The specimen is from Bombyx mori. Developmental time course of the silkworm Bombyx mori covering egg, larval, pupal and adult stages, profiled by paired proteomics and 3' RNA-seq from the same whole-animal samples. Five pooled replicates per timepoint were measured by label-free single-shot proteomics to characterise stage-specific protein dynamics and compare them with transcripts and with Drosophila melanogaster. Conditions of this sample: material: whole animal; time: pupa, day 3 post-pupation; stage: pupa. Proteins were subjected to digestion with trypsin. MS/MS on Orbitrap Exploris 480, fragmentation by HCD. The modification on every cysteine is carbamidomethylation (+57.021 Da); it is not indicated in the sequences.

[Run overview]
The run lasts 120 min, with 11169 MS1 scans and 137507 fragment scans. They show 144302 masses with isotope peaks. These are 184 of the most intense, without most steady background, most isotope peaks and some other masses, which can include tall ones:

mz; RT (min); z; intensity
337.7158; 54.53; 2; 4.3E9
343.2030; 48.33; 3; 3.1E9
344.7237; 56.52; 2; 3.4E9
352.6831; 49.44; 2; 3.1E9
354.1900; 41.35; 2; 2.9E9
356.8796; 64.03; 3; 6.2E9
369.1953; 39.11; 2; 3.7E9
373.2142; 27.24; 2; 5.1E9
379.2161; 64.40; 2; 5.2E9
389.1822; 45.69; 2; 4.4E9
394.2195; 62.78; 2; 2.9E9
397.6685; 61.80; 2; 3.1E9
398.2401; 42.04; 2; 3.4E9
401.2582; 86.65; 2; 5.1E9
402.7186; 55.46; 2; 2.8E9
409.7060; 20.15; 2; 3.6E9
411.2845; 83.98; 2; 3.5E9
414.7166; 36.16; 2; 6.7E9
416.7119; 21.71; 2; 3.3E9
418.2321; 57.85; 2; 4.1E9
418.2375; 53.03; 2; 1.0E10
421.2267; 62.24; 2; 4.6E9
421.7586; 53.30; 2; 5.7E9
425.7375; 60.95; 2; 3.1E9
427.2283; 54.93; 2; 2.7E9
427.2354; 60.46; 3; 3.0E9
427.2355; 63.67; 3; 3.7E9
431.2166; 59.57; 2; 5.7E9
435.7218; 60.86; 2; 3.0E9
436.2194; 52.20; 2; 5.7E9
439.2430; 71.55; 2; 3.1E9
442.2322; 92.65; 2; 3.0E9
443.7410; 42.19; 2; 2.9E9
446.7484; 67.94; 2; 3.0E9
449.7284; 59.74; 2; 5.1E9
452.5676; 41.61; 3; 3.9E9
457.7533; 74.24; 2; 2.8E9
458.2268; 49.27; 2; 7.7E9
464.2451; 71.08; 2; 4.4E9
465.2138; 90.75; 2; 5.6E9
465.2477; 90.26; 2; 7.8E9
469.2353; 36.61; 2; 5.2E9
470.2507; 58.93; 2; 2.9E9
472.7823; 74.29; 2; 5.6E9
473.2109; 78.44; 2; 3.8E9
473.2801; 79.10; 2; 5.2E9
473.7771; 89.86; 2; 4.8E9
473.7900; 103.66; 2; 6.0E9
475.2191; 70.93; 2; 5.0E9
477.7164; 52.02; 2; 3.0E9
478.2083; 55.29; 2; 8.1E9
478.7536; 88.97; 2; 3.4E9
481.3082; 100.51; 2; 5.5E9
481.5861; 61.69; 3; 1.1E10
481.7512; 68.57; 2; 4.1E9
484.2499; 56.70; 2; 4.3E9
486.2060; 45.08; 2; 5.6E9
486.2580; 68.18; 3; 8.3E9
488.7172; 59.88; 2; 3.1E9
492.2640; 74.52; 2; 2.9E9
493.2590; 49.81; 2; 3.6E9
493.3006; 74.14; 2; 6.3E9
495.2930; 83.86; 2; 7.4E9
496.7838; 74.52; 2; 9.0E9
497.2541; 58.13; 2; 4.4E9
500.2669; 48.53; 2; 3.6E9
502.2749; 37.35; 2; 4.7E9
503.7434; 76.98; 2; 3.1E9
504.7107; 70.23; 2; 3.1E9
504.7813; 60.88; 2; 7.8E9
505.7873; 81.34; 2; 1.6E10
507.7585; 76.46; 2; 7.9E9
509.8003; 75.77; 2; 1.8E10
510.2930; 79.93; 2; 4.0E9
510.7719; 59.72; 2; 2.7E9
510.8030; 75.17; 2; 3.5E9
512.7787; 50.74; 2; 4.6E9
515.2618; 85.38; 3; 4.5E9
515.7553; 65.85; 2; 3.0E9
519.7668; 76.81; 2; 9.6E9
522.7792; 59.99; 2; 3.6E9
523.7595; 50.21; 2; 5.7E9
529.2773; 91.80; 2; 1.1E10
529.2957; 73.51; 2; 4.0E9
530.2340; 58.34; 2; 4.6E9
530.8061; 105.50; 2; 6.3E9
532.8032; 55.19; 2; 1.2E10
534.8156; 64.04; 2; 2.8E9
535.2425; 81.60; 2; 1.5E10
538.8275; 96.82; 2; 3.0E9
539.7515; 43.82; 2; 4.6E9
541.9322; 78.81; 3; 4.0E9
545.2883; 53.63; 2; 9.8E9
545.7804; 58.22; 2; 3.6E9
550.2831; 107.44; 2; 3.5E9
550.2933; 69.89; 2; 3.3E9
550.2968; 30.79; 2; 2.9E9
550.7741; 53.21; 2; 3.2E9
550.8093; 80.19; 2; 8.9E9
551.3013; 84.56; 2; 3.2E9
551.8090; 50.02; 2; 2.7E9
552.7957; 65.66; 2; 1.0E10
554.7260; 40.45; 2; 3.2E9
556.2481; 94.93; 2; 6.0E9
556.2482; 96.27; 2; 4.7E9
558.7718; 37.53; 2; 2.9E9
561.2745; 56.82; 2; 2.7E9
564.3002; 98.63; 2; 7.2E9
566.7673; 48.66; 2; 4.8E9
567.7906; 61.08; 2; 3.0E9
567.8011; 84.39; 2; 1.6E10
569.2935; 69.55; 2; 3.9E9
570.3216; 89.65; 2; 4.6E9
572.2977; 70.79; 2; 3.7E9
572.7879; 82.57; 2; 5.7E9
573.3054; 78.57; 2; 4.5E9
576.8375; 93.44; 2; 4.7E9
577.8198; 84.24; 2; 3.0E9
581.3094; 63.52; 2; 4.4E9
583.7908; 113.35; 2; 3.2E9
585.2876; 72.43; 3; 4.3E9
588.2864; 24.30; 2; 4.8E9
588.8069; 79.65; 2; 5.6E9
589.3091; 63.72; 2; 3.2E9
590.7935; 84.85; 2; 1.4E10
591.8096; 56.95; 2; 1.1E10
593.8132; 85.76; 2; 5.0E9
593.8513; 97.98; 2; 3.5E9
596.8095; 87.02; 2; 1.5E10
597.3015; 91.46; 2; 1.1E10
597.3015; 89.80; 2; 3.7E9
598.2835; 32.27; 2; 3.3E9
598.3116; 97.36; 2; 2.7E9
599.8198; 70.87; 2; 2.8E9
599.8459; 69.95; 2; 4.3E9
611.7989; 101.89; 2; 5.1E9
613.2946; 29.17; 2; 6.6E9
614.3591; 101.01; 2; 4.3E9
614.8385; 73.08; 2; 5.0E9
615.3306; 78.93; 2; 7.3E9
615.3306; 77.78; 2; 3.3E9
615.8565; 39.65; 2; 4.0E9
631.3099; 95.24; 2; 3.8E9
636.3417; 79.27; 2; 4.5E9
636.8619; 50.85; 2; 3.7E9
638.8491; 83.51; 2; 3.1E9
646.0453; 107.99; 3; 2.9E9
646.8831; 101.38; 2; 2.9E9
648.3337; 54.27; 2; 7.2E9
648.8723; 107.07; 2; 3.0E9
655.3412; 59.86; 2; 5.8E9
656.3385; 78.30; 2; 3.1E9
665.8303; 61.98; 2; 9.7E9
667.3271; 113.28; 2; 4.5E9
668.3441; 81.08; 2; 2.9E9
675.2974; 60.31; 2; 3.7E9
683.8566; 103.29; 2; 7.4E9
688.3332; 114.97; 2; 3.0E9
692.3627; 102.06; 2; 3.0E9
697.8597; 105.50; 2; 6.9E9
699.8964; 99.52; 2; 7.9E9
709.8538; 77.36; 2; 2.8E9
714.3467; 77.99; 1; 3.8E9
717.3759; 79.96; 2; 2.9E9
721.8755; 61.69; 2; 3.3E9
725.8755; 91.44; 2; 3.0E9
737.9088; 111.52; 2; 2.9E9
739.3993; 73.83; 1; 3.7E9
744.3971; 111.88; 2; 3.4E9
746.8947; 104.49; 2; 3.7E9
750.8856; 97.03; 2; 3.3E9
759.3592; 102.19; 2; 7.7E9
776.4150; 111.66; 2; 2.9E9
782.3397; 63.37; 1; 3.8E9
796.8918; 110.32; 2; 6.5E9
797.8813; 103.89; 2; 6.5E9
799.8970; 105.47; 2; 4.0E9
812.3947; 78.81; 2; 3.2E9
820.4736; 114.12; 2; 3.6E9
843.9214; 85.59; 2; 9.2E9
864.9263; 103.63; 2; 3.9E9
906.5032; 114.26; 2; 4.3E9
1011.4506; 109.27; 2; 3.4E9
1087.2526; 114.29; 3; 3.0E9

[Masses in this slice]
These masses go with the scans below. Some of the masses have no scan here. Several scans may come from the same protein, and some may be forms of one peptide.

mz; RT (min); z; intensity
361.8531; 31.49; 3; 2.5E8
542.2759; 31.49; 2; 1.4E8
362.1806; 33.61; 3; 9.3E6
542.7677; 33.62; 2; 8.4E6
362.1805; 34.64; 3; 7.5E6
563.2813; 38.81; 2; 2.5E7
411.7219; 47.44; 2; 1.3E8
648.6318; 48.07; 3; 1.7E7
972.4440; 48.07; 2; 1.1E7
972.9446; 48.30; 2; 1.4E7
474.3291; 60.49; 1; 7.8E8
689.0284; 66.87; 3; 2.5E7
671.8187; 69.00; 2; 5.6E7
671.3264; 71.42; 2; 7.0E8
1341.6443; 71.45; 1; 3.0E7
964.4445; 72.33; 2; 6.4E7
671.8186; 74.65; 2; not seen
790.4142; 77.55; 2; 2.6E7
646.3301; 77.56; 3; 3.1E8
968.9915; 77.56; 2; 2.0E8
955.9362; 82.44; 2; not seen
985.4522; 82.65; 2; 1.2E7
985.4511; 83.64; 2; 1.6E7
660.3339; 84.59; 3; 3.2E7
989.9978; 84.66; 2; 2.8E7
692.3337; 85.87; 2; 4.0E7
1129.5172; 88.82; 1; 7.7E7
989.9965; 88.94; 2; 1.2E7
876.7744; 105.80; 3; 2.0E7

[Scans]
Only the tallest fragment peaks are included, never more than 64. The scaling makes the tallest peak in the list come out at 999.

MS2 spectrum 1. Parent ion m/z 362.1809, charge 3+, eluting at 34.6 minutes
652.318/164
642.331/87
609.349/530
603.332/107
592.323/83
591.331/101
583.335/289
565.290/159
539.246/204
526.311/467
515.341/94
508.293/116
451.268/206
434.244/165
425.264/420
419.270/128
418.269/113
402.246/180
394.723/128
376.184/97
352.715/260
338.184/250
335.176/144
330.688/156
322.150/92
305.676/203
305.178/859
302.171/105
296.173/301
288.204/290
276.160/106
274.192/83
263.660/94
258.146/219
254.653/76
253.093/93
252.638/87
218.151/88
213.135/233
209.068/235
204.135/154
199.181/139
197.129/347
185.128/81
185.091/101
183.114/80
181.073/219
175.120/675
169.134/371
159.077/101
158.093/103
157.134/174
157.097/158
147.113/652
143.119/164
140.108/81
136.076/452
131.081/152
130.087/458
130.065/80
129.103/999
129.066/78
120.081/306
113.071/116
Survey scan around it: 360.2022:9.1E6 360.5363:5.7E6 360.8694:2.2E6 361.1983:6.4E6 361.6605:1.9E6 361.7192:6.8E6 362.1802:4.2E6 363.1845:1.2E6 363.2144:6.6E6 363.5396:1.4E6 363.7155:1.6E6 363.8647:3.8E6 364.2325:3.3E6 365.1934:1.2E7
Peptide call: unassigned

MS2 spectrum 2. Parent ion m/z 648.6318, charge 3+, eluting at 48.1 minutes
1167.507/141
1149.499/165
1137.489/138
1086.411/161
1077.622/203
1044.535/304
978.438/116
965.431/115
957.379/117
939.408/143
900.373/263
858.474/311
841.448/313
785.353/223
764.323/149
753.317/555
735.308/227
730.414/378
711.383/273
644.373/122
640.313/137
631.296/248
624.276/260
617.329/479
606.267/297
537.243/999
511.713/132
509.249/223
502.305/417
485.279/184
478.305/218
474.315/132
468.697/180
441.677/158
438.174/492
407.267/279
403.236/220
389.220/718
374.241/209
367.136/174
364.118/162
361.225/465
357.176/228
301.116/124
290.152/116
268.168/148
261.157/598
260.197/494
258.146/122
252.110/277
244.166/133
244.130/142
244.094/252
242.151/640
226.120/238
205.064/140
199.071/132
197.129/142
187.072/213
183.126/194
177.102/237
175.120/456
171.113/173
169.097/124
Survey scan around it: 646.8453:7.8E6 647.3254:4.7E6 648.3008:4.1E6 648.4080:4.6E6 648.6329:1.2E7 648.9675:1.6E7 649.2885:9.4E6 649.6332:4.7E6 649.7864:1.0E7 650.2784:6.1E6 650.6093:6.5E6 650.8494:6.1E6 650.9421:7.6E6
Peptide call: HNDAVSEM[Oxidation]GEQLDQLNK
Confidence: very strong
Other contenders: none found
Explained peaks: [(537.24, "b5"), (242.15, "internal QL"), (261.16, "y2"), (753.32, "b7"), (438.17, "b4"), (617.33, "y5"), (502.31, "y4"), (730.41, "y6"), (841.45, "y7-NH3"), (858.47, "y7"), (1044.54, "y9"), (606.27, "b6-H2O"), (252.11, "b2"), (624.28, "b6"), (244.09, "internal DQ"), (357.18, "internal QLD"), (735.31, "b7-H2O"), (509.25, "a5"), (187.07, "internal DA"), (374.24, "y3"), (485.28, "y4-NH3"), (367.14, "b3"), (171.11, "internal AV"), (364.12, "internal SEM[Oxidation]"), (1086.41, "b10"), (441.68, "b8-H2O 2+"), (244.13, "y2-NH3"), (205.06, "internal M[Oxidation]G"), (301.12, "internal NDA"), (258.15, "internal AVS"), (957.38, "b9")]

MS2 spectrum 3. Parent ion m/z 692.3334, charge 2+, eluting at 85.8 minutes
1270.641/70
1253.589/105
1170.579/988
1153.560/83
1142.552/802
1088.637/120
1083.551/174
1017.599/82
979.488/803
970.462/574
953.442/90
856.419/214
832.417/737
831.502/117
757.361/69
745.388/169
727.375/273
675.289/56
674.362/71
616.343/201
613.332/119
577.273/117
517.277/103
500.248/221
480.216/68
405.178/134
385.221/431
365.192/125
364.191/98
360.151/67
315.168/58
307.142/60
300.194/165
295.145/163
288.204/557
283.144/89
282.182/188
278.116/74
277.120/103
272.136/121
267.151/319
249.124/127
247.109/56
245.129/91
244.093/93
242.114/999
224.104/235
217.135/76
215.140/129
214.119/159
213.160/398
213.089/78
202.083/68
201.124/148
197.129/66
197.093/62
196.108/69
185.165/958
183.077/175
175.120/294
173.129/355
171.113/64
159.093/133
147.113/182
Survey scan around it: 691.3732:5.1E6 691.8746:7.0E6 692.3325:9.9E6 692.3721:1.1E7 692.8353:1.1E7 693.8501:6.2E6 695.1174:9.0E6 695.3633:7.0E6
Peptide call: [Acetyl]-AQYFSEVNDLR
Confidence: strong
Other contenders: none found
Explained peaks: [(242.11, "b2"), (979.49, "y8"), (1142.55, "y9"), (832.42, "y7"), (288.20, "y2"), (385.22, "y3-H2O"), (175.12, "y1"), (727.38, "y6-H2O"), (224.10, "b2-H2O"), (500.25, "y4-NH3"), (616.34, "y5"), (745.39, "y6"), (214.12, "a2"), (405.18, "b3"), (1253.59, "y10-NH3"), (517.28, "y4"), (364.19, "y6-H2O 2+")]

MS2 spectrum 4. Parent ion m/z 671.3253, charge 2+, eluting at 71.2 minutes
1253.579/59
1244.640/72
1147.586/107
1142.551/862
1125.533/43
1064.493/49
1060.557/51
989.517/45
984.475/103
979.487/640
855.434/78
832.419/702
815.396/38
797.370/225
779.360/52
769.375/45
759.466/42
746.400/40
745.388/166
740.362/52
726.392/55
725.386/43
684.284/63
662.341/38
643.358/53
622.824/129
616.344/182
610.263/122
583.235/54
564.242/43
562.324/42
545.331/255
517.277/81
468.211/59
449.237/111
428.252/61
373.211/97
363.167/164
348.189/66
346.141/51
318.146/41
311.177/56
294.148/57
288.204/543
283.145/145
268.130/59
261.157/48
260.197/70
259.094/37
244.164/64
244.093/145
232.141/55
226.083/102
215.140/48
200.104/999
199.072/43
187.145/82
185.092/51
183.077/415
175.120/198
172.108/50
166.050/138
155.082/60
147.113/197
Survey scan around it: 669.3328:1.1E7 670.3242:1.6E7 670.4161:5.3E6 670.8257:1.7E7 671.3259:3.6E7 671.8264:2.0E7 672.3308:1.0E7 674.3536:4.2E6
Relative to scan 3, the neutral mass is about 42.02 Da lighter. The peaks in common include that scan's y1, y2, y4, y5, y6, y7, y8 and y9. Shifted by that mass: scan 3's b2 to 200.10, b3 to 363.17.
Peptide call: AQYFSEVNDLR
Confidence: very strong
Other contenders: none found
Explained peaks: [(200.10, "b2"), (1142.55, "y9"), (832.42, "y7"), (979.49, "y8"), (288.20, "y2"), (183.08, "b2-NH3"), (175.12, "y1"), (616.34, "y5"), (745.39, "y6"), (363.17, "b3"), (517.28, "y4"), (1253.58, "y10-NH3"), (346.14, "b3-NH3"), (172.11, "a2"), (1125.53, "y9-NH3"), (815.40, "y7-NH3")]
Further peaks fit a co-eluting peptide: ENIEEYITSNK (2+), giving y1 147.11, b2 244.09, y2 261.16, y3 348.19, y4 449.24, y5 562.32, y6 725.39

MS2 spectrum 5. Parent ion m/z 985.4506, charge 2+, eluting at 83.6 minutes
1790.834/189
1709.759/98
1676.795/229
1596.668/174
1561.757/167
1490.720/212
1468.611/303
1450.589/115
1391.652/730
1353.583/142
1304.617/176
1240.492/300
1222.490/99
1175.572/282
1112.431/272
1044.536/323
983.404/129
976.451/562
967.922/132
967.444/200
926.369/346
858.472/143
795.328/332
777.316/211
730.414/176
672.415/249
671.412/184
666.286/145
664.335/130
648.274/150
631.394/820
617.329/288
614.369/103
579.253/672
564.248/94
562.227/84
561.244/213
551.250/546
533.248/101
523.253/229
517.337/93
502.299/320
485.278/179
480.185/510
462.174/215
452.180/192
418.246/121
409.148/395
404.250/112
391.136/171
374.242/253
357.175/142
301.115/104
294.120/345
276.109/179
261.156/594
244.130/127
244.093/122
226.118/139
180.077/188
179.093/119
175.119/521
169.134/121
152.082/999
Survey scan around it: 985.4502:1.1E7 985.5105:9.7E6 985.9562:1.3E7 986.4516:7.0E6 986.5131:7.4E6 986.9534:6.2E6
Relative to scan 2, the neutral mass is about 26.01 Da heavier. Recurring here: that scan's y2, y3, y4, y5, y6, y7 and y9. Shifted by that mass: that scan's b9 to 983.40, b10 to 1112.43.
Peptide call: [Acetyl]-HNDAVSEMGEQLDQLNK
Confidence: strong
Other contenders: none found
Explained peaks: [(152.08, "a1"), (1391.65, "y12"), (579.25, "b5"), (261.16, "y2"), (976.45, "precursor-H2O 2+"), (480.19, "b4"), (409.15, "b3"), (926.37, "b8"), (294.12, "b2"), (795.33, "b7"), (1044.54, "y9"), (502.30, "y4"), (1468.61, "b13"), (1240.49, "b11"), (617.33, "y5"), (1175.57, "y10"), (1112.43, "b10"), (374.24, "y3"), (1676.80, "y15"), (462.17, "b4-H2O"), (561.24, "b5-H2O"), (1490.72, "y13"), (777.32, "b7-H2O"), (1790.83, "y16"), (180.08, "b1"), (276.11, "b2-H2O"), (485.28, "y4-NH3"), (730.41, "y6"), (1304.62, "y11"), (1596.67, "b14"), (391.14, "b3-H2O"), (1561.76, "y14"), (648.27, "b6-H2O"), (666.29, "b6"), (858.47, "y7"), (357.18, "internal QLD"), (1353.58, "b12"), (983.40, "b9"), (244.13, "y2-NH3"), (244.09, "internal DQ"), (1450.59, "b13-H2O"), (301.12, "internal NDA"), (1222.49, "b11-H2O"), (1709.76, "b15"), (562.23, "b5-NH3")]

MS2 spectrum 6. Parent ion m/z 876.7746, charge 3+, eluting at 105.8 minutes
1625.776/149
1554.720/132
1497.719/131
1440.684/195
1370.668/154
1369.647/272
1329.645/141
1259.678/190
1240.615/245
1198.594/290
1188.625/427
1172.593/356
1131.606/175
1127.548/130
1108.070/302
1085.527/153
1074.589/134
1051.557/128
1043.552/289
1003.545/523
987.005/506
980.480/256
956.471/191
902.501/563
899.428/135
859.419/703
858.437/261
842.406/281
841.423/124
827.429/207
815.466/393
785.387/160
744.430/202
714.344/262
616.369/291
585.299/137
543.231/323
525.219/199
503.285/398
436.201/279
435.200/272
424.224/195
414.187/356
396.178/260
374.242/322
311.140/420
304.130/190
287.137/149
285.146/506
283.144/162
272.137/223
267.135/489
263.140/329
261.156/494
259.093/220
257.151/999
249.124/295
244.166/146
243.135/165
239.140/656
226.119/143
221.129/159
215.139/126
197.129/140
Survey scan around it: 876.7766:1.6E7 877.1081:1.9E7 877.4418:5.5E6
Peptide call: [Acetyl]-ELEELGERLEEAGGATSAQIELNK
Confidence: very weak
Other contenders: none found
Explained peaks: [(257.15, "a2"), (902.50, "y8"), (1003.55, "y9"), (987.01, "y19 2+"), (285.15, "b2"), (261.16, "y2"), (267.14, "b2-H2O"), (1188.63, "y12"), (503.29, "y4"), (815.47, "y7"), (414.19, "b3"), (1172.59, "y22 2+"), (543.23, "b4"), (374.24, "y3"), (1108.07, "y21 2+"), (616.37, "y5"), (1043.55, "y20 2+"), (1369.65, "b11"), (396.18, "b3-H2O"), (980.48, "b8-H2O"), (1240.62, "b10"), (259.09, "internal EE"), (744.43, "y6"), (525.22, "b4-H2O"), (1440.68, "b12"), (1259.68, "y13"), (1131.61, "y11"), (243.14, "internal LE"), (1625.78, "b15"), (287.14, "internal SAQ"), (1074.59, "y10"), (1554.72, "b14"), (1497.72, "b13"), (215.14, "internal LE-CO")]

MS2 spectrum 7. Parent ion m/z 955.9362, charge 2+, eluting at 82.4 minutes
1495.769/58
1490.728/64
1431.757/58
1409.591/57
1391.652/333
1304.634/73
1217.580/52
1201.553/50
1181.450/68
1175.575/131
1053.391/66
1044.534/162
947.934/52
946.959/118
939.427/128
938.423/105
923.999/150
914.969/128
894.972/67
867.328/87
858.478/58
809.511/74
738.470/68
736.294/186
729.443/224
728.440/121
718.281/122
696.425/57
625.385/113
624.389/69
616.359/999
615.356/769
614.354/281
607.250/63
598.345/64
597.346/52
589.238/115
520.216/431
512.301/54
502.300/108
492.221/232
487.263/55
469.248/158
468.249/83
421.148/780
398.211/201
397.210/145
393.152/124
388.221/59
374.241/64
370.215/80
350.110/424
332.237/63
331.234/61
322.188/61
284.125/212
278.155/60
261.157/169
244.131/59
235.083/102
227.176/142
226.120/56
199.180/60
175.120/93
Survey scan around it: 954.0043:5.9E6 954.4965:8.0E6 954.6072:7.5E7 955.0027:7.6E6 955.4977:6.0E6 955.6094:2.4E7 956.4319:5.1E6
Against scan 2, this peptide measures about 33.02 Da lighter. Recurring here: that scan's y2, y3, y4, y7 and y9. Moved by the same mass: scan 2's b10 to 1053.39.
Peptide call: HN[Ammonia-loss]DAVSEMGEQLDQLNK
Confidence: moderate
Other contenders: none found
Explained peaks: [(421.15, "b4"), (520.22, "b5"), (350.11, "b3"), (1391.65, "y12"), (492.22, "a5"), (736.29, "b7"), (261.16, "y2"), (1044.53, "y9"), (1175.58, "y10"), (393.15, "a4"), (718.28, "b7-H2O"), (589.24, "b6-H2O"), (502.30, "y4"), (235.08, "b2"), (867.33, "b8"), (1181.45, "b11"), (1053.39, "b10"), (1490.73, "y13"), (374.24, "y3"), (607.25, "b6"), (244.13, "y2-NH3"), (858.48, "y7")]

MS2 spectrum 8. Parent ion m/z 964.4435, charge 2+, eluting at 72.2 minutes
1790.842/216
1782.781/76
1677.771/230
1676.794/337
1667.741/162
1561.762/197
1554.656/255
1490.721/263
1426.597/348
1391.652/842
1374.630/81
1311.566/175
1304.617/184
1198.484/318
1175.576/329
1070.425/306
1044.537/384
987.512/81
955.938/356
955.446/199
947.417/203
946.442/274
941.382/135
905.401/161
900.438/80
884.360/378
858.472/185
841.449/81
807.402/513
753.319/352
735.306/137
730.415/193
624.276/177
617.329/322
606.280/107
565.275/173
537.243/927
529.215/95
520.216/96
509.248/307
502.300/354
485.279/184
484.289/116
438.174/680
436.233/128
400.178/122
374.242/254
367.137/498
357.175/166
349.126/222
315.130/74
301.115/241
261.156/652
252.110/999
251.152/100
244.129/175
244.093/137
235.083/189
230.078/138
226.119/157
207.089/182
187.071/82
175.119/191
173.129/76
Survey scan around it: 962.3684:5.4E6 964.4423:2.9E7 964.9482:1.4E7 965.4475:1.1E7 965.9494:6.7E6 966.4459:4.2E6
Relative to scan 2, this peptide measures about 16.00 Da lighter. The peaks in common include scan 2's b7, y2, y3, y4, y5, y6, y7 and y9. Shifted by that mass: scan 2's b9 to 941.38, b10 to 1070.43.
Peptide call: HNDAVSEMGEQLDQLNK
Confidence: very strong
Other contenders: none found
Explained peaks: [(252.11, "b2"), (537.24, "b5"), (1391.65, "y12"), (438.17, "b4"), (261.16, "y2"), (367.14, "b3"), (1044.54, "y9"), (884.36, "b8"), (955.94, "precursor-NH3 2+"), (502.30, "y4"), (753.32, "b7"), (1426.60, "b13"), (1676.79, "y15"), (1175.58, "y10"), (617.33, "y5"), (1198.48, "b11"), (509.25, "a5"), (1070.43, "b10"), (1490.72, "y13"), (1554.66, "b14"), (374.24, "y3"), (301.12, "internal NDA"), (349.13, "b3-H2O"), (1790.84, "y16"), (955.45, "precursor-H2O 2+"), (1561.76, "y14"), (730.42, "y6"), (235.08, "b2-NH3"), (858.47, "y7"), (485.28, "y4-NH3"), (1304.62, "y11"), (624.28, "b6"), (1311.57, "b12"), (244.13, "y2-NH3"), (357.18, "internal QLD"), (1667.74, "b15"), (230.08, "internal ND"), (244.09, "internal DQ"), (735.31, "b7-H2O"), (941.38, "b9"), (484.29, "y4-H2O"), (520.22, "b5-NH3"), (187.07, "internal DA"), (841.45, "y7-NH3"), (987.51, "y8"), (1374.63, "y12-NH3"), (315.13, "internal GEQ")]

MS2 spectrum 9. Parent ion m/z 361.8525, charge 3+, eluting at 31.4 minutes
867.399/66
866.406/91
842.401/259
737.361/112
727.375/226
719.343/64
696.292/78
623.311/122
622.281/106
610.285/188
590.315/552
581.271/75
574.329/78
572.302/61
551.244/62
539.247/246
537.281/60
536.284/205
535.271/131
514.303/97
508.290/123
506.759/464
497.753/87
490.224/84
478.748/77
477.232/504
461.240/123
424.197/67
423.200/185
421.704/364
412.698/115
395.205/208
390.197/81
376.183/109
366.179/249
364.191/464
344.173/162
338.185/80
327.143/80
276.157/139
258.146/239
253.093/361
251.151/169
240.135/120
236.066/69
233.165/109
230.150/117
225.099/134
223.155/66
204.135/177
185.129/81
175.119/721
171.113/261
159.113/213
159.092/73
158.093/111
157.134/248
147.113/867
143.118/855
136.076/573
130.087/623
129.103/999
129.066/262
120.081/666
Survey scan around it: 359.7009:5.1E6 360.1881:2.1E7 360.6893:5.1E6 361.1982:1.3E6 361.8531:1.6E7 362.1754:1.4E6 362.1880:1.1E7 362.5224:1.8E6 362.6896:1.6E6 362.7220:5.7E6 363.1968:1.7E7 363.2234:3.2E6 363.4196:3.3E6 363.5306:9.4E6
Peptide call: AGLDHLSNEK
Confidence: very strong
Other contenders: none found
Explained peaks: [(129.10, "y1-H2O"), (147.11, "y1"), (130.09, "y1-NH3"), (590.32, "y5"), (477.23, "y4"), (506.76, "y9 2+"), (364.19, "y6 2+"), (421.70, "y7 2+"), (129.07, "b2"), (842.40, "y7"), (366.18, "internal LDH"), (258.15, "y2-H2O"), (727.38, "y6"), (423.20, "internal GLDH"), (276.16, "y2"), (412.70, "y7-H2O 2+"), (497.75, "y9-H2O 2+"), (390.20, "y3"), (338.19, "internal HLS"), (572.30, "y5-H2O")]

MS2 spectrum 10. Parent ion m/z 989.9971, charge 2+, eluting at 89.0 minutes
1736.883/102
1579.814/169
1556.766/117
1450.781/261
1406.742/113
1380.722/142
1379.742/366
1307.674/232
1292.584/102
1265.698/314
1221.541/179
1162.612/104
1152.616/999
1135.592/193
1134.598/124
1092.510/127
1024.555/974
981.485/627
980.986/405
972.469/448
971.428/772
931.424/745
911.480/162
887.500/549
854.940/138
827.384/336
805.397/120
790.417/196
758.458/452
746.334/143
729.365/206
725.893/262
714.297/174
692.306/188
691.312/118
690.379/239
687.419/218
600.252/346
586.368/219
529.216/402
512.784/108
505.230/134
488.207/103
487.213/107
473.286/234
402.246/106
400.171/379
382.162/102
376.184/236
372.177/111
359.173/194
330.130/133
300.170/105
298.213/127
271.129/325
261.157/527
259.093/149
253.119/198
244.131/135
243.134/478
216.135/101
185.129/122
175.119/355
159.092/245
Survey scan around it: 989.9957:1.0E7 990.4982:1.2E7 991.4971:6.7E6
Peptide call: [Acetyl]-DLEEANIQHEATLANLR
Confidence: strong
Other contenders: none found
Explained peaks: [(1152.62, "y10"), (1024.56, "y9"), (981.49, "precursor-NH3 2+"), (887.50, "y8"), (243.13, "a2"), (758.46, "y7"), (980.99, "precursor-H2O 2+"), (529.22, "b4"), (400.17, "b3"), (1379.74, "y12"), (175.12, "y1"), (600.25, "b5"), (827.38, "b7"), (271.13, "b2"), (1265.70, "y11"), (725.89, "y13 2+"), (1450.78, "y13"), (690.38, "y12 2+"), (473.29, "y4"), (586.37, "y5"), (687.42, "y6"), (253.12, "b2-H2O"), (790.42, "y14 2+"), (1135.59, "y10-NH3"), (1221.54, "b10"), (714.30, "b6"), (1579.81, "y14"), (911.48, "y16 2+"), (259.09, "internal EE"), (854.94, "y15 2+"), (330.13, "internal EEA"), (1092.51, "b9"), (1134.60, "y10-H2O"), (185.13, "internal LA"), (372.18, "a3"), (512.78, "y9 2+"), (402.25, "y3"), (382.16, "b3-H2O"), (1292.58, "b11")]

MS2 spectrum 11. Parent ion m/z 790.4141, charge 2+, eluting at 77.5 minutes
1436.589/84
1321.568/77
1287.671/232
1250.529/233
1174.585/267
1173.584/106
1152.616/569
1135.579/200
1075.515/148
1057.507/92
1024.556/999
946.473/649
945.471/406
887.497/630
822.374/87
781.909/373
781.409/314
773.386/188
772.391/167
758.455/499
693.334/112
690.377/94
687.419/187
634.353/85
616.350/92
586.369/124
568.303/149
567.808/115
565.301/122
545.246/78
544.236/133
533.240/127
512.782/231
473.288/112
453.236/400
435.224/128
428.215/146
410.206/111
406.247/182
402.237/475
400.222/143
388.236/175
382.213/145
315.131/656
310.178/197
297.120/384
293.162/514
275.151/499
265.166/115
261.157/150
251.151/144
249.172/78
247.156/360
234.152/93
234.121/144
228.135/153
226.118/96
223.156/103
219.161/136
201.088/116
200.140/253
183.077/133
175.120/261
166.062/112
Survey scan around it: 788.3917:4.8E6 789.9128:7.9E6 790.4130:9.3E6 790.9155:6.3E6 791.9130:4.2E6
Relative to scan 10, this peptide measures about 399.17 Da lighter. Shared peaks include scan 10's y5, y6, y7, y8, y9, y9 2+, y10 and y12 2+. Shifted by that mass: that scan's b5 to 201.09 (b2 here), b6 to 315.13 (b3 here), b7 to 428.22 (b4 here), b9 to 693.33 (b6 here), b10 to 822.37 (b7 here).
Peptide call: EANIQHEATLANLR
Confidence: very strong
Other contenders: none found
Explained peaks: [(1024.56, "y9"), (315.13, "b3"), (887.50, "y8"), (1152.62, "y10"), (758.46, "y7"), (297.12, "b3-H2O"), (781.91, "precursor-NH3 2+"), (781.41, "precursor-H2O 2+"), (175.12, "y1"), (200.14, "internal NI-CO"), (512.78, "y9 2+"), (1135.58, "y10-NH3"), (687.42, "y6"), (228.14, "internal NI"), (568.30, "y10-NH3 2+"), (428.22, "b4"), (400.22, "a4"), (183.08, "b2-H2O"), (586.37, "y5"), (201.09, "b2"), (567.81, "y10-H2O 2+"), (473.29, "y4"), (693.33, "b6"), (410.21, "b4-H2O"), (690.38, "y12 2+"), (822.37, "b7")]

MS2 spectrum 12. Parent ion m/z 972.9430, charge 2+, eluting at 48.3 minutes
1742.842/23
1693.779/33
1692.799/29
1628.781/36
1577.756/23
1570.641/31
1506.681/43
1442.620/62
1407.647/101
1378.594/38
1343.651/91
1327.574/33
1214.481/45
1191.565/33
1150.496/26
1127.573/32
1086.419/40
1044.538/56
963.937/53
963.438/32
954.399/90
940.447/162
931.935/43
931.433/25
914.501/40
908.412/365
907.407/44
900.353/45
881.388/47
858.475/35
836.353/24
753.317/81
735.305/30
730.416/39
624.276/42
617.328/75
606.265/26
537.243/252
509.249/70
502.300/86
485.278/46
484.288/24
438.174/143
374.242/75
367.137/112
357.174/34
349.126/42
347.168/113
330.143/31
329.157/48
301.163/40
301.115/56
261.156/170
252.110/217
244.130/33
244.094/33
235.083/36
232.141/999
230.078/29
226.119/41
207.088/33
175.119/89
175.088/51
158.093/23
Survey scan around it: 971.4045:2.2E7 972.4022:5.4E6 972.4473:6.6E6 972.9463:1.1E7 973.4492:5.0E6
Peptide call: HNDAVSEM[Oxidation]GEQLDQLNK with an M+1 precursor
Confidence: very strong
Other contenders: none found
Explained peaks: [(537.24, "b5"), (252.11, "b2"), (261.16, "y2"), (940.45, "precursor-CH4SO 2+"), (438.17, "b4"), (367.14, "b3"), (1407.65, "y12"), (1343.65, "y12-CH4SO"), (502.30, "y4"), (753.32, "b7"), (374.24, "y3"), (617.33, "y5"), (509.25, "a5"), (301.12, "internal NDA"), (1044.54, "y9"), (963.94, "precursor-NH3 2+"), (485.28, "y4-NH3"), (1214.48, "b11"), (900.35, "b8"), (624.28, "b6"), (349.13, "b3-H2O"), (1086.42, "b10"), (730.42, "y6"), (1378.59, "b13-CH4SO"), (235.08, "b2-NH3"), (1628.78, "y15-CH4SO"), (858.48, "y7"), (244.13, "y2-NH3"), (1327.57, "b12"), (1191.57, "y10"), (244.09, "internal DQ"), (963.44, "precursor-H2O 2+"), (1127.57, "y10-CH4SO"), (1570.64, "b14"), (735.31, "b7-H2O"), (1692.80, "y15"), (230.08, "internal ND"), (606.27, "b6-H2O"), (836.35, "b8-CH4SO"), (484.29, "y4-H2O"), (1577.76, "y14")]

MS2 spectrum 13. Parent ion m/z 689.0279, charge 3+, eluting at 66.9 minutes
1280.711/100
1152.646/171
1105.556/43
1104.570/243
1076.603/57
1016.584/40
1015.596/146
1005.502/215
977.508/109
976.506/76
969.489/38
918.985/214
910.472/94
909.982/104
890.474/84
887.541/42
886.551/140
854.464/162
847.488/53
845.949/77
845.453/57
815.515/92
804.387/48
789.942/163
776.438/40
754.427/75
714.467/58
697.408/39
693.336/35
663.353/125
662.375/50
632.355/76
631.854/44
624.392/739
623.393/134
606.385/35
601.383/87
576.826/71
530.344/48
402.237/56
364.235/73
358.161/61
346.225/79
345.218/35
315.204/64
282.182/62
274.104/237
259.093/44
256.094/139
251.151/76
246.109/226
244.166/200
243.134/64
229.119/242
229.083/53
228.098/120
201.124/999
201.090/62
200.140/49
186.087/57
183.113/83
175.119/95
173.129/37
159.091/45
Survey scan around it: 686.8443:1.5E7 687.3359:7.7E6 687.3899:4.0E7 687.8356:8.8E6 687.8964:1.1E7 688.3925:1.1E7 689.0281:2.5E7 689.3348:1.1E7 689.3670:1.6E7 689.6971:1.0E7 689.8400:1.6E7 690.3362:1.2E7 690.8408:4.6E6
Peptide call: DLEEANIQHEATLANLRK
Confidence: very strong
Other contenders: none found
Explained peaks: [(201.12, "a2"), (229.12, "b2"), (918.99, "y16 2+"), (1152.65, "y10"), (789.94, "y14 2+"), (854.46, "y15 2+"), (1015.60, "y9"), (886.55, "y8"), (909.98, "y16-H2O 2+"), (1280.71, "y11"), (910.47, "y16-NH3 2+"), (815.52, "y7"), (601.38, "y5"), (845.95, "y15-NH3 2+"), (632.36, "y11-NH3 2+"), (754.43, "y13 2+"), (576.83, "y10 2+"), (243.13, "internal LE"), (201.09, "internal EA"), (358.16, "b3"), (714.47, "y6"), (186.09, "internal AN"), (845.45, "y15-H2O 2+"), (200.14, "y3-NH3 2+"), (530.34, "y4"), (259.09, "internal EE"), (631.85, "y11-H2O 2+"), (697.41, "y12 2+")]

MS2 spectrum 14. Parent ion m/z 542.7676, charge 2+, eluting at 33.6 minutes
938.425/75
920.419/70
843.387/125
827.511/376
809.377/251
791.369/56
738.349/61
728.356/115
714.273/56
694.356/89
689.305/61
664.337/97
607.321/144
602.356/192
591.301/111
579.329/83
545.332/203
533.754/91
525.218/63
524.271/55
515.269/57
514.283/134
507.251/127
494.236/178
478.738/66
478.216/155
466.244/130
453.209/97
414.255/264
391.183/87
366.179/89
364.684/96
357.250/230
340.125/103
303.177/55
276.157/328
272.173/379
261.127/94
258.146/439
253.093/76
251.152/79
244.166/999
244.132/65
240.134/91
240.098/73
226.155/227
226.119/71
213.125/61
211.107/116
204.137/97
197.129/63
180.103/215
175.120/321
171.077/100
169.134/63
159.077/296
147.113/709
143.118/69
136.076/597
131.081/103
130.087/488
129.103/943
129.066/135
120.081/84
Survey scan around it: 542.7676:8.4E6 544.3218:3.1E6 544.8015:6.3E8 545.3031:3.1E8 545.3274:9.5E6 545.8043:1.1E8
Relative to scan 9, the neutral mass is about 0.98 Da heavier. Shared peaks include scan 9's b2, y1 and y2. Shifted by that mass, divided by the ion's charge: that scan's y3 to 391.18, y4 to 478.22, y5 to 591.30, y6 to 728.36, y6 2+ to 364.68.
Peptide call: AGLDHLSN[Deamidated]EK
Confidence: very strong
Other contenders: none found
Explained peaks: [(129.10, "y1-H2O"), (147.11, "y1"), (130.09, "y1-NH3"), (258.15, "y2-H2O"), (276.16, "y2"), (809.38, "b8"), (494.24, "b5"), (478.22, "y4"), (607.32, "b6"), (129.07, "b2"), (466.24, "a5"), (507.25, "y9 2+"), (843.39, "y7"), (728.36, "y6"), (591.30, "y5"), (453.21, "internal DHLS"), (364.68, "y6 2+"), (694.36, "b7"), (366.18, "internal LDH"), (391.18, "y3"), (579.33, "a6"), (938.43, "b9"), (920.42, "b9-H2O"), (478.74, "y8 2+"), (791.37, "b8-H2O")]

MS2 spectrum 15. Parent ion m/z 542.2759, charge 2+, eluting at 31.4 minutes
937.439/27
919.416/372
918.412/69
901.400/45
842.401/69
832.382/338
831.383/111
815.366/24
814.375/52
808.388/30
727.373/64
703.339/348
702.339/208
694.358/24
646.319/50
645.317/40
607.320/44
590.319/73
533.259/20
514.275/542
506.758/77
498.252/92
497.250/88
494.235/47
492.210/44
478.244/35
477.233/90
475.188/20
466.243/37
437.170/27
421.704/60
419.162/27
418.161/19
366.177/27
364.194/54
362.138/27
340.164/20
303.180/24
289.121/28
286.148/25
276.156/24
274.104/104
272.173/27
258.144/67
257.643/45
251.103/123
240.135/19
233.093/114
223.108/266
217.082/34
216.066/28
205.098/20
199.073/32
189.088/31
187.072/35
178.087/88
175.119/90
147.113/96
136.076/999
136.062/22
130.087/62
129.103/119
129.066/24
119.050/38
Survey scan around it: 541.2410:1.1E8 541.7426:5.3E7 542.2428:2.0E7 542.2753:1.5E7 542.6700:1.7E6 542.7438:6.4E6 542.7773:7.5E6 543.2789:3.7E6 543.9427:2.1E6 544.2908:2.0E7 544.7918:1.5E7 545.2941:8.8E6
Same neutral mass as scan 9, at another charge and at about the same time. Shared peaks include scan 9's y2, y4, y5, y6, y6 2+, y7, y7 2+ and y9 2+.
Peptide call: AGLDHLSNEK
Confidence: very strong
Other contenders: none found
Explained peaks: [(129.10, "y1-H2O"), (147.11, "y1"), (477.23, "y4"), (506.76, "y9 2+"), (590.32, "y5"), (842.40, "y7"), (258.14, "y2-H2O"), (727.37, "y6"), (130.09, "y1-NH3"), (421.70, "y7 2+"), (364.19, "y6 2+"), (494.24, "b5"), (607.32, "b6"), (466.24, "a5"), (478.24, "y8 2+"), (808.39, "b8"), (937.44, "b9"), (366.18, "internal LDH"), (129.07, "b2"), (694.36, "b7"), (276.16, "y2")]
Further peaks fit a co-eluting peptide: YSEGMPNQR (2+), giving y1 175.12, b2 251.10, y2 303.18, b4 437.17, y4 514.28, y5 645.32, y6 702.34, y7 831.38, y8 918.41

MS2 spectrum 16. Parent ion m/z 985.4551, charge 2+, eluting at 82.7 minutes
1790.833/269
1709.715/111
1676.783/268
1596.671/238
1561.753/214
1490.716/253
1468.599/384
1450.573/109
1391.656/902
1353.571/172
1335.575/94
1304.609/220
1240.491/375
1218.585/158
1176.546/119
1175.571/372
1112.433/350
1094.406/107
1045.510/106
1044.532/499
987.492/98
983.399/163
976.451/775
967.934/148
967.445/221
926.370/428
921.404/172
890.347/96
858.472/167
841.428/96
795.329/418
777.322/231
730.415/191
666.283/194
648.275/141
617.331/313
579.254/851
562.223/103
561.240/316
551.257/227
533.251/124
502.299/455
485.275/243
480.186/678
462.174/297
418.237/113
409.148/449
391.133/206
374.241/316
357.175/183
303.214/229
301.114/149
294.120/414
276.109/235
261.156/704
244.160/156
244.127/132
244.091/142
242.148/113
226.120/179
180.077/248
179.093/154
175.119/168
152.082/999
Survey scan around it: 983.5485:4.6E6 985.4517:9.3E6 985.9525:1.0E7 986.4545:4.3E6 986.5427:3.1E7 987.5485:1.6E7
Same precursor as scan 5. The peaks in common include that scan's y9, y10, y11, y12, y13, y14, y15 and y16.
Peptide call: [Acetyl]-HNDAVSEMGEQLDQLNK
Confidence: strong
Other contenders: none found
Explained peaks: [(152.08, "a1"), (1391.66, "y12"), (579.25, "b5"), (976.45, "precursor-H2O 2+"), (261.16, "y2"), (480.19, "b4"), (1044.53, "y9"), (502.30, "y4"), (409.15, "b3"), (926.37, "b8"), (795.33, "b7"), (294.12, "b2"), (1468.60, "b13"), (1240.49, "b11"), (1175.57, "y10"), (1112.43, "b10"), (374.24, "y3"), (561.24, "b5-H2O"), (617.33, "y5"), (462.17, "b4-H2O"), (1790.83, "y16"), (1676.78, "y15"), (1490.72, "y13"), (180.08, "b1"), (485.28, "y4-NH3"), (1596.67, "b14"), (276.11, "b2-H2O"), (777.32, "b7-H2O"), (551.26, "a5"), (1304.61, "y11"), (1561.75, "y14"), (391.13, "b3-H2O"), (666.28, "b6"), (730.42, "y6"), (357.18, "internal QLD"), (1353.57, "b12"), (858.47, "y7"), (983.40, "b9"), (301.11, "internal NDA"), (244.09, "internal DQ"), (648.28, "b6-H2O"), (244.13, "y2-NH3"), (242.15, "internal QL"), (1450.57, "b13-H2O"), (562.22, "b5-NH3"), (1335.58, "b12-H2O")]

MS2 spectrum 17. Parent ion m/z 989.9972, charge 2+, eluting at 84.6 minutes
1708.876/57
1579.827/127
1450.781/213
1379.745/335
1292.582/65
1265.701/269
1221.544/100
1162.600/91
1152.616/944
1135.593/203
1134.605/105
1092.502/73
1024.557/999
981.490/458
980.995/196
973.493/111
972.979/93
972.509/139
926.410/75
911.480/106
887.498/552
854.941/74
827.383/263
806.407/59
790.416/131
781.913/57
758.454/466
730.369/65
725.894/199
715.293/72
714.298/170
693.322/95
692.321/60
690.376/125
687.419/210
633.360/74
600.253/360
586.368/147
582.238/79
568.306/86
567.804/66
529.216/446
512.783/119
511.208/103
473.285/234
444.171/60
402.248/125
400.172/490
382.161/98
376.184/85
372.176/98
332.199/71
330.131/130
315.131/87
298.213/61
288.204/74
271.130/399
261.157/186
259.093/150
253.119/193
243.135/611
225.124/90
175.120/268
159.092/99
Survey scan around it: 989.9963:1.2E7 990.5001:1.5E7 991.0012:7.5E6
The same precursor as scan 10, but 4 min earlier. Shared peaks include that scan's y12, y12 2+, y13, y13 2+, y14, y14 2+, y15 2+ and y16 2+.
Peptide call: [Acetyl]-DLEEANIQHEATLANLR
Confidence: strong
Other contenders: none found
Explained peaks: [(1024.56, "y9"), (1152.62, "y10"), (243.14, "a2"), (887.50, "y8"), (400.17, "b3"), (758.45, "y7"), (981.49, "precursor-NH3 2+"), (529.22, "b4"), (271.13, "b2"), (600.25, "b5"), (1379.75, "y12"), (1265.70, "y11"), (175.12, "y1"), (827.38, "b7"), (473.29, "y4"), (1450.78, "y13"), (687.42, "y6"), (1135.59, "y10-NH3"), (725.89, "y13 2+"), (981.00, "precursor-H2O 2+"), (253.12, "b2-H2O"), (714.30, "b6"), (259.09, "internal EE"), (586.37, "y5"), (790.42, "y14 2+"), (330.13, "internal EEA"), (1579.83, "y14"), (690.38, "y12 2+"), (402.25, "y3"), (512.78, "y9 2+"), (911.48, "y16 2+"), (1134.61, "y10-H2O"), (511.21, "b4-H2O"), (1221.54, "b10"), (372.18, "a3"), (382.16, "b3-H2O"), (315.13, "internal EAN"), (568.31, "y10-H2O 2+ isotope"), (582.24, "b5-H2O"), (633.36, "y11 2+"), (288.20, "y2"), (854.94, "y15 2+"), (1092.50, "b9"), (567.80, "y10-H2O 2+"), (1292.58, "b11"), (444.17, "internal EEAN"), (1708.88, "y15")]

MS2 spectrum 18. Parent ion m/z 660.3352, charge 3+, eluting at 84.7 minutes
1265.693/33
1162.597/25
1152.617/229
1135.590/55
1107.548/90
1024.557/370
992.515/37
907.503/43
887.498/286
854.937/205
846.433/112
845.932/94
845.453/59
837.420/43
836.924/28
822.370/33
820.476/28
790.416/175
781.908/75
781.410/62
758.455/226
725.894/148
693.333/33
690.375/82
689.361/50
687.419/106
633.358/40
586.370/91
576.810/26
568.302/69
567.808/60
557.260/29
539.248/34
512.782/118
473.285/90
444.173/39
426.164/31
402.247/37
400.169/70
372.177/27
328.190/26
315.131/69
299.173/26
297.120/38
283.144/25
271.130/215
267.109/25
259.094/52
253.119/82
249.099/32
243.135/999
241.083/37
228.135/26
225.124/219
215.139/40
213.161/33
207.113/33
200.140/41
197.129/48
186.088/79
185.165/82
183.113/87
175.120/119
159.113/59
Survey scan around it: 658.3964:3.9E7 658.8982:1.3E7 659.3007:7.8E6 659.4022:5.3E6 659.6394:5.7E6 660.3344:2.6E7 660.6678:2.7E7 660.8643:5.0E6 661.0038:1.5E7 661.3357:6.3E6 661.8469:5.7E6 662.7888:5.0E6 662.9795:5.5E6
The same neutral mass as scan 17, at another charge and at about the same time. Shared peaks include that scan's y9 2+, y10, y11, y11 2+, y12 2+, y13 2+, y14 2+ and y15 2+.
Peptide call: [Acetyl]-DLEEANIQHEATLANLR
Confidence: moderate
Other contenders: none found
Explained peaks: [(243.14, "a2"), (1024.56, "y9"), (887.50, "y8"), (1152.62, "y10"), (758.46, "y7"), (271.13, "b2"), (854.94, "y15 2+"), (790.42, "y14 2+"), (725.89, "y13 2+"), (175.12, "y1"), (512.78, "y9 2+"), (846.43, "y15-H2O 2+ isotope"), (687.42, "y6"), (845.93, "y15-H2O 2+"), (586.37, "y5"), (473.29, "y4"), (253.12, "b2-H2O"), (690.38, "y12 2+"), (186.09, "internal AN"), (781.91, "y14-NH3 2+"), (400.17, "b3"), (315.13, "internal EAN"), (568.30, "y10-NH3 2+"), (781.41, "y14-H2O 2+"), (567.81, "y10-H2O 2+"), (1135.59, "y10-NH3"), (259.09, "internal EE"), (197.13, "internal TL-H2O"), (200.14, "internal NI-CO"), (215.14, "internal TL"), (633.36, "y11 2+"), (444.17, "internal EEAN"), (297.12, "internal EAN-H2O"), (241.08, "internal EE-H2O"), (402.25, "y3"), (1265.69, "y11"), (249.10, "internal HE-H2O"), (372.18, "a3"), (228.14, "internal NI"), (576.81, "y10 2+"), (299.17, "internal ANI"), (267.11, "internal HE")]

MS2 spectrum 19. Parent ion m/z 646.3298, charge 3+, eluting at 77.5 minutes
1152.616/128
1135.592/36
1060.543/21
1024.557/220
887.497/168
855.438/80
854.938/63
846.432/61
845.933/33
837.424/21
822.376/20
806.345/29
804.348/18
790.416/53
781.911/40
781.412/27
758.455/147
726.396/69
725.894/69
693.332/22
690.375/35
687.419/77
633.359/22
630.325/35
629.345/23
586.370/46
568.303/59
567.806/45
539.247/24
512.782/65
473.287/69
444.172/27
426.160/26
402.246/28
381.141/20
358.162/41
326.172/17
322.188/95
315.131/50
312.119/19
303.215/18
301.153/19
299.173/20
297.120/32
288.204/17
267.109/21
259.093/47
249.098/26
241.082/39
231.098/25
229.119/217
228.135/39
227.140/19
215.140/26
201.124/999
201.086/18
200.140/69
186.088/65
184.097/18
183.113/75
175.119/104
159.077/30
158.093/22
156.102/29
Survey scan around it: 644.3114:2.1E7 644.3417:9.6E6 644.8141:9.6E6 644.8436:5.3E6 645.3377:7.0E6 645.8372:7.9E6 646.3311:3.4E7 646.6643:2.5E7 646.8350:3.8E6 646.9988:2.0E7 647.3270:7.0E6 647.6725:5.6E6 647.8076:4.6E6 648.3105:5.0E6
Relative to scan 10, the neutral mass is about 42.01 Da lighter. The peaks in common include that scan's y8, y9, y9 2+, y10, y12 2+, y13 2+, y14 2+ and y15 2+. Shifted by that mass: scan 10's b2 to 229.12, b3 to 358.16.
Peptide call: DLEEANIQHEATLANLR
Confidence: very strong
Other contenders: none found
Explained peaks: [(201.12, "a2"), (1024.56, "y9"), (229.12, "b2"), (887.50, "y8"), (758.46, "y7"), (1152.62, "y10"), (175.12, "y1"), (855.44, "y15 2+ isotope"), (687.42, "y6"), (200.14, "internal NI-CO"), (473.29, "y4"), (726.40, "y13 2+ isotope"), (725.89, "y13 2+"), (186.09, "internal AN"), (512.78, "y9 2+"), (854.94, "y15 2+"), (846.43, "y15-NH3 2+"), (568.30, "y10-NH3 2+"), (790.42, "y14 2+"), (315.13, "internal EAN"), (259.09, "internal EE"), (586.37, "y5"), (567.81, "y10-H2O 2+"), (358.16, "b3"), (781.91, "y14-H2O 2+ isotope"), (241.08, "internal EE-H2O"), (228.14, "internal NI"), (1135.59, "y10-NH3"), (690.38, "y12 2+"), (845.93, "y15-H2O 2+"), (297.12, "internal EAN-H2O"), (402.25, "y3"), (781.41, "y14-H2O 2+"), (444.17, "internal EEAN"), (249.10, "internal HE-H2O"), (215.14, "internal TL"), (231.10, "internal EE-CO"), (158.09, "y1-NH3"), (633.36, "y11 2+"), (267.11, "internal HE"), (299.17, "internal ANI"), (201.09, "internal EA"), (288.20, "y2")]

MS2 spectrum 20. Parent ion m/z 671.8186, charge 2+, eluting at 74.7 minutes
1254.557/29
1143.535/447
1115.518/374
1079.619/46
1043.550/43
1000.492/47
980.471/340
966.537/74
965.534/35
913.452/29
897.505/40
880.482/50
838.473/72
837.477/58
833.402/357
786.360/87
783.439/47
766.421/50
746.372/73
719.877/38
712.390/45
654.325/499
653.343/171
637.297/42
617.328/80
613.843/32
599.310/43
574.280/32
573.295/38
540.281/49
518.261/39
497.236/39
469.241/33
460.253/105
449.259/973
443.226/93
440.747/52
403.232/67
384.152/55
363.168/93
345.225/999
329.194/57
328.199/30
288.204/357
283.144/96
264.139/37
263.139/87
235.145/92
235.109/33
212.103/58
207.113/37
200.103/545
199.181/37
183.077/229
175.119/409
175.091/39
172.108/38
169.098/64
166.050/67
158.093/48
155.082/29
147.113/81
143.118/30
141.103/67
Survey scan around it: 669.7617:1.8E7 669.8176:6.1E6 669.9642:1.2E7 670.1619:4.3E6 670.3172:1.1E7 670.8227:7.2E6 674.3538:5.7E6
Relative to scan 4, this peptide measures about 0.99 Da heavier. Shared peaks include that scan's b2, b3, y1 and y2. Shifted by that mass: that scan's y4 to 518.26, y5 to 617.33, y6 to 746.37, y7 to 833.40, y8 to 980.47.
Peptide call: AQYFSEVN[Deamidated]DLR
Confidence: very strong
Other contenders: none found
Explained peaks: [(200.10, "b2"), (1143.54, "y9"), (175.12, "y1"), (833.40, "y7"), (288.20, "y2"), (980.47, "y8"), (183.08, "b2-NH3"), (363.17, "b3"), (617.33, "y5"), (746.37, "y6"), (403.23, "y3"), (158.09, "y1-NH3"), (518.26, "y4"), (172.11, "a2"), (1254.56, "y10-NH3")]

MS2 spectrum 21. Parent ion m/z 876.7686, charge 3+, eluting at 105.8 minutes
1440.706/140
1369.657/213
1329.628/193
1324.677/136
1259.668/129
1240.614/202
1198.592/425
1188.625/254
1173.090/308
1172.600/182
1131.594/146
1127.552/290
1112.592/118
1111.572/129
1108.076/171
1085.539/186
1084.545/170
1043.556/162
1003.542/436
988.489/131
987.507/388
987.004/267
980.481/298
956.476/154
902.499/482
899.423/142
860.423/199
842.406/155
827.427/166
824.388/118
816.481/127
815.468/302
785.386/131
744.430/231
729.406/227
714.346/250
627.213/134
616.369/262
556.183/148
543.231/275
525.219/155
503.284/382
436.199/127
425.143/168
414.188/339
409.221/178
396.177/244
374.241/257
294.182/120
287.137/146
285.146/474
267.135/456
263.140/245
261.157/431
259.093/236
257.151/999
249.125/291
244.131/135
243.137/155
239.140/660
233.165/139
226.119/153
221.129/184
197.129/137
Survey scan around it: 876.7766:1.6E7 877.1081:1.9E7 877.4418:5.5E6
Peptide call: [Acetyl]-ELEELGERLEEAGGATSAQIELNK
Confidence: weak
Other contenders: none found
Explained peaks: [(257.15, "a2"), (902.50, "y8"), (285.15, "b2"), (267.14, "b2-H2O"), (1003.54, "y9"), (261.16, "y2"), (987.51, "y19 2+ isotope"), (503.28, "y4"), (414.19, "b3"), (815.47, "y7"), (980.48, "b8-H2O"), (543.23, "b4"), (987.00, "y19 2+"), (616.37, "y5"), (374.24, "y3"), (1188.63, "y12"), (396.18, "b3-H2O"), (259.09, "internal EE"), (744.43, "y6"), (1369.66, "b11"), (1240.61, "b10"), (1172.60, "y22 2+"), (1108.08, "y21 2+"), (1043.56, "y20 2+"), (243.14, "y4-H2O 2+"), (525.22, "b4-H2O"), (287.14, "internal SAQ"), (1131.59, "y11"), (1440.71, "b12"), (244.13, "y2-NH3"), (1259.67, "y13"), (1111.57, "b9")]

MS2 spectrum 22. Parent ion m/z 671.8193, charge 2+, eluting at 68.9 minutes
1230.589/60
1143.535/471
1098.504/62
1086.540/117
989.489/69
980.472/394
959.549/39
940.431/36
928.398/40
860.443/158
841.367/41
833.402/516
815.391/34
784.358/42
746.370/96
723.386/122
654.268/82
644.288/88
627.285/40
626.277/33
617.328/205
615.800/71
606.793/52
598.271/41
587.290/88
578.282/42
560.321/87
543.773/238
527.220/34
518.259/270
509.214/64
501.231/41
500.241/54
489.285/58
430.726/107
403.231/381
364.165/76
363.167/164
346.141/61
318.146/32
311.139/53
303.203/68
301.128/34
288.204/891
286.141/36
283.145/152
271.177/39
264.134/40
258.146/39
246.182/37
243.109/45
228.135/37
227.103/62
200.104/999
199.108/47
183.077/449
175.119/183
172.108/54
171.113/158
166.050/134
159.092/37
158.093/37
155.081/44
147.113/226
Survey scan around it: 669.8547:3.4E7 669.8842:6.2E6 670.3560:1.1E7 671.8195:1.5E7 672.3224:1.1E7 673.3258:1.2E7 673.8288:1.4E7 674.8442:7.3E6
Same precursor as scan 20, but 6 min earlier. Recurring here: that scan's y2, y3, y4, y5, y6, y7, y8 and y9.
Peptide call: AQYFSEVN[Deamidated]DLR
Confidence: very strong
Other contenders: none found
Explained peaks: [(200.10, "b2"), (288.20, "y2"), (833.40, "y7"), (1143.54, "y9"), (183.08, "b2-NH3"), (980.47, "y8"), (403.23, "y3"), (518.26, "y4"), (617.33, "y5"), (175.12, "y1"), (363.17, "b3"), (283.15, "internal YF-CO"), (746.37, "y6"), (346.14, "b3-NH3"), (172.11, "a2"), (311.14, "internal YF"), (501.23, "y4-NH3"), (271.18, "y2-NH3"), (158.09, "y1-NH3"), (815.39, "y7-H2O")]

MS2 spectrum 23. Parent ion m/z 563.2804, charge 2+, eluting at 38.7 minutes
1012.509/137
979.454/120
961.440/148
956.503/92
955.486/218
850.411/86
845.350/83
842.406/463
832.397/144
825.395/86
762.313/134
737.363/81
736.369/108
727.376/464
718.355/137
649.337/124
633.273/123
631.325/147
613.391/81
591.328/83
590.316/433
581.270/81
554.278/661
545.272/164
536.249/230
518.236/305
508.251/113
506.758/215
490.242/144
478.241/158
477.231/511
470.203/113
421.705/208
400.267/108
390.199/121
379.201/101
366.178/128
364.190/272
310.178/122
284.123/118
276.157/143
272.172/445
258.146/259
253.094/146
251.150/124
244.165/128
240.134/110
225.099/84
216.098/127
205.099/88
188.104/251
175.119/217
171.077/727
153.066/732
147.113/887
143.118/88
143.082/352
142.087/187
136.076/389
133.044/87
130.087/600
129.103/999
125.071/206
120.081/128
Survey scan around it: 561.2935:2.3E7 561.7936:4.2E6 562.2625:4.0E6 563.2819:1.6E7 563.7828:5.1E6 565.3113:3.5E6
Compared with scan 15, the neutral mass is about 42.01 Da heavier. Shared peaks include scan 15's y2, y4, y5, y6, y6 2+, y7, y7 2+ and y9 2+. Shifted by that mass: scan 15's b2 to 171.08, b5 to 536.25, b6 to 649.34, b7 to 736.37, b8 to 850.41.
Peptide call: [Acetyl]-AGLDHLSNEK
Confidence: very strong
Other contenders: none found
Explained peaks: [(129.10, "y1-H2O"), (147.11, "y1"), (153.07, "b2-H2O"), (171.08, "b2"), (554.28, "precursor-H2O 2+"), (130.09, "y1-NH3"), (477.23, "y4"), (727.38, "y6"), (842.41, "y7"), (590.32, "y5"), (143.08, "a2"), (518.24, "b5-H2O"), (364.19, "y6 2+"), (258.15, "y2-H2O"), (536.25, "b5"), (955.49, "y8"), (506.76, "y9 2+"), (421.71, "y7 2+"), (961.44, "b9-H2O"), (631.33, "b6-H2O"), (253.09, "internal DH"), (832.40, "b8-H2O"), (276.16, "y2"), (718.36, "b7-H2O"), (1012.51, "y9"), (366.18, "internal LDH"), (251.15, "internal HL"), (649.34, "b6"), (390.20, "y3"), (979.45, "b9"), (508.25, "a5"), (736.37, "b7"), (850.41, "b8"), (225.10, "internal DH-CO")]

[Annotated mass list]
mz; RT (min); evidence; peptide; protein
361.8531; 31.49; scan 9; AGLDHLSNEK; Myosin heavy chain, muscle (A0A8R2LWM4)
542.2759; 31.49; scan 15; AGLDHLSNEK; Myosin heavy chain, muscle (A0A8R2LWM4)
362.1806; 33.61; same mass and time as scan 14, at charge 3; AGLDHLSN[Deamidated]EK; Myosin heavy chain, muscle (A0A8R2LWM4)
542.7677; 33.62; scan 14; AGLDHLSN[Deamidated]EK; Myosin heavy chain, muscle (A0A8R2LWM4)
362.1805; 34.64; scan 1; not assigned; -
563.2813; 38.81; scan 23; [Acetyl]-AGLDHLSNEK; Myosin heavy chain, muscle (A0A8R2LWM4)
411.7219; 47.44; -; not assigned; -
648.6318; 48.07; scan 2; HNDAVSEM[Oxidation]GEQLDQLNK; Myosin heavy chain, muscle (A0A8R2LWM4)
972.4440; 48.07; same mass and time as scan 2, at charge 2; HNDAVSEM[Oxidation]GEQLDQLNK; Myosin heavy chain, muscle (A0A8R2LWM4)
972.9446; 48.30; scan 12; HNDAVSEM[Oxidation]GEQLDQLNK with an M+1 precursor; Myosin heavy chain, muscle (A0A8R2LWM4)
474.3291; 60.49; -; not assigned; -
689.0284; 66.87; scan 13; DLEEANIQHEATLANLRK; Myosin heavy chain, muscle (A0A8R2LWM4)
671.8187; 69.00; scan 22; AQYFSEVN[Deamidated]DLR; Myosin heavy chain, muscle (A0A8R2LWM4)
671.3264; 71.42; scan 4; AQYFSEVNDLR; Myosin heavy chain, muscle (A0A8R2LWM4)
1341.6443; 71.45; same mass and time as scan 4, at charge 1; AQYFSEVNDLR; Myosin heavy chain, muscle (A0A8R2LWM4)
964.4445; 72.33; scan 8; HNDAVSEMGEQLDQLNK; Myosin heavy chain, muscle (A0A8R2LWM4)
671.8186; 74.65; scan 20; AQYFSEVN[Deamidated]DLR; Myosin heavy chain, muscle (A0A8R2LWM4)
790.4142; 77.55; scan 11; EANIQHEATLANLR; Myosin heavy chain, muscle (A0A8R2LWM4)
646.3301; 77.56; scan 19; DLEEANIQHEATLANLR; Myosin heavy chain, muscle (A0A8R2LWM4)
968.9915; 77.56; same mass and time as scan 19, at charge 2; DLEEANIQHEATLANLR; Myosin heavy chain, muscle (A0A8R2LWM4)
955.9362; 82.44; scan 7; HN[Ammonia-loss]DAVSEMGEQLDQLNK (uncertain); Myosin heavy chain, muscle (A0A8R2LWM4), if the peptide is right
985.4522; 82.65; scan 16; [Acetyl]-HNDAVSEMGEQLDQLNK; Myosin heavy chain, muscle (A0A8R2LWM4)
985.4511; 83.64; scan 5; [Acetyl]-HNDAVSEMGEQLDQLNK; Myosin heavy chain, muscle (A0A8R2LWM4)
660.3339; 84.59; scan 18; [Acetyl]-DLEEANIQHEATLANLR (uncertain); Myosin heavy chain, muscle (A0A8R2LWM4), if the peptide is right
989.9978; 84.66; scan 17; [Acetyl]-DLEEANIQHEATLANLR; Myosin heavy chain, muscle (A0A8R2LWM4)
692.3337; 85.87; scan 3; [Acetyl]-AQYFSEVNDLR; Myosin heavy chain, muscle (A0A8R2LWM4)
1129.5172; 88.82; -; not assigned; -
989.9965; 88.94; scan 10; [Acetyl]-DLEEANIQHEATLANLR; Myosin heavy chain, muscle (A0A8R2LWM4)
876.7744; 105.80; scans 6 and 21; [Acetyl]-ELEELGERLEEAGGATSAQIELNK (only a guess); Myosin heavy chain, muscle (A0A8R2LWM4), if the peptide is right

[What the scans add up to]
- Scans 2, 3, 4, 5, 8, 9, 10, 11, 12, 13, 14, 15, 16, 17, 19, 20, 22 and 23: 6 peptides of Myosin heavy chain, muscle (A0A8R2LWM4). These scans cover residues 1180-1197, 1199-1215 and 1225-1245 of its 1965 residues. Scans 6, 7, 18 and 21 may belong here too.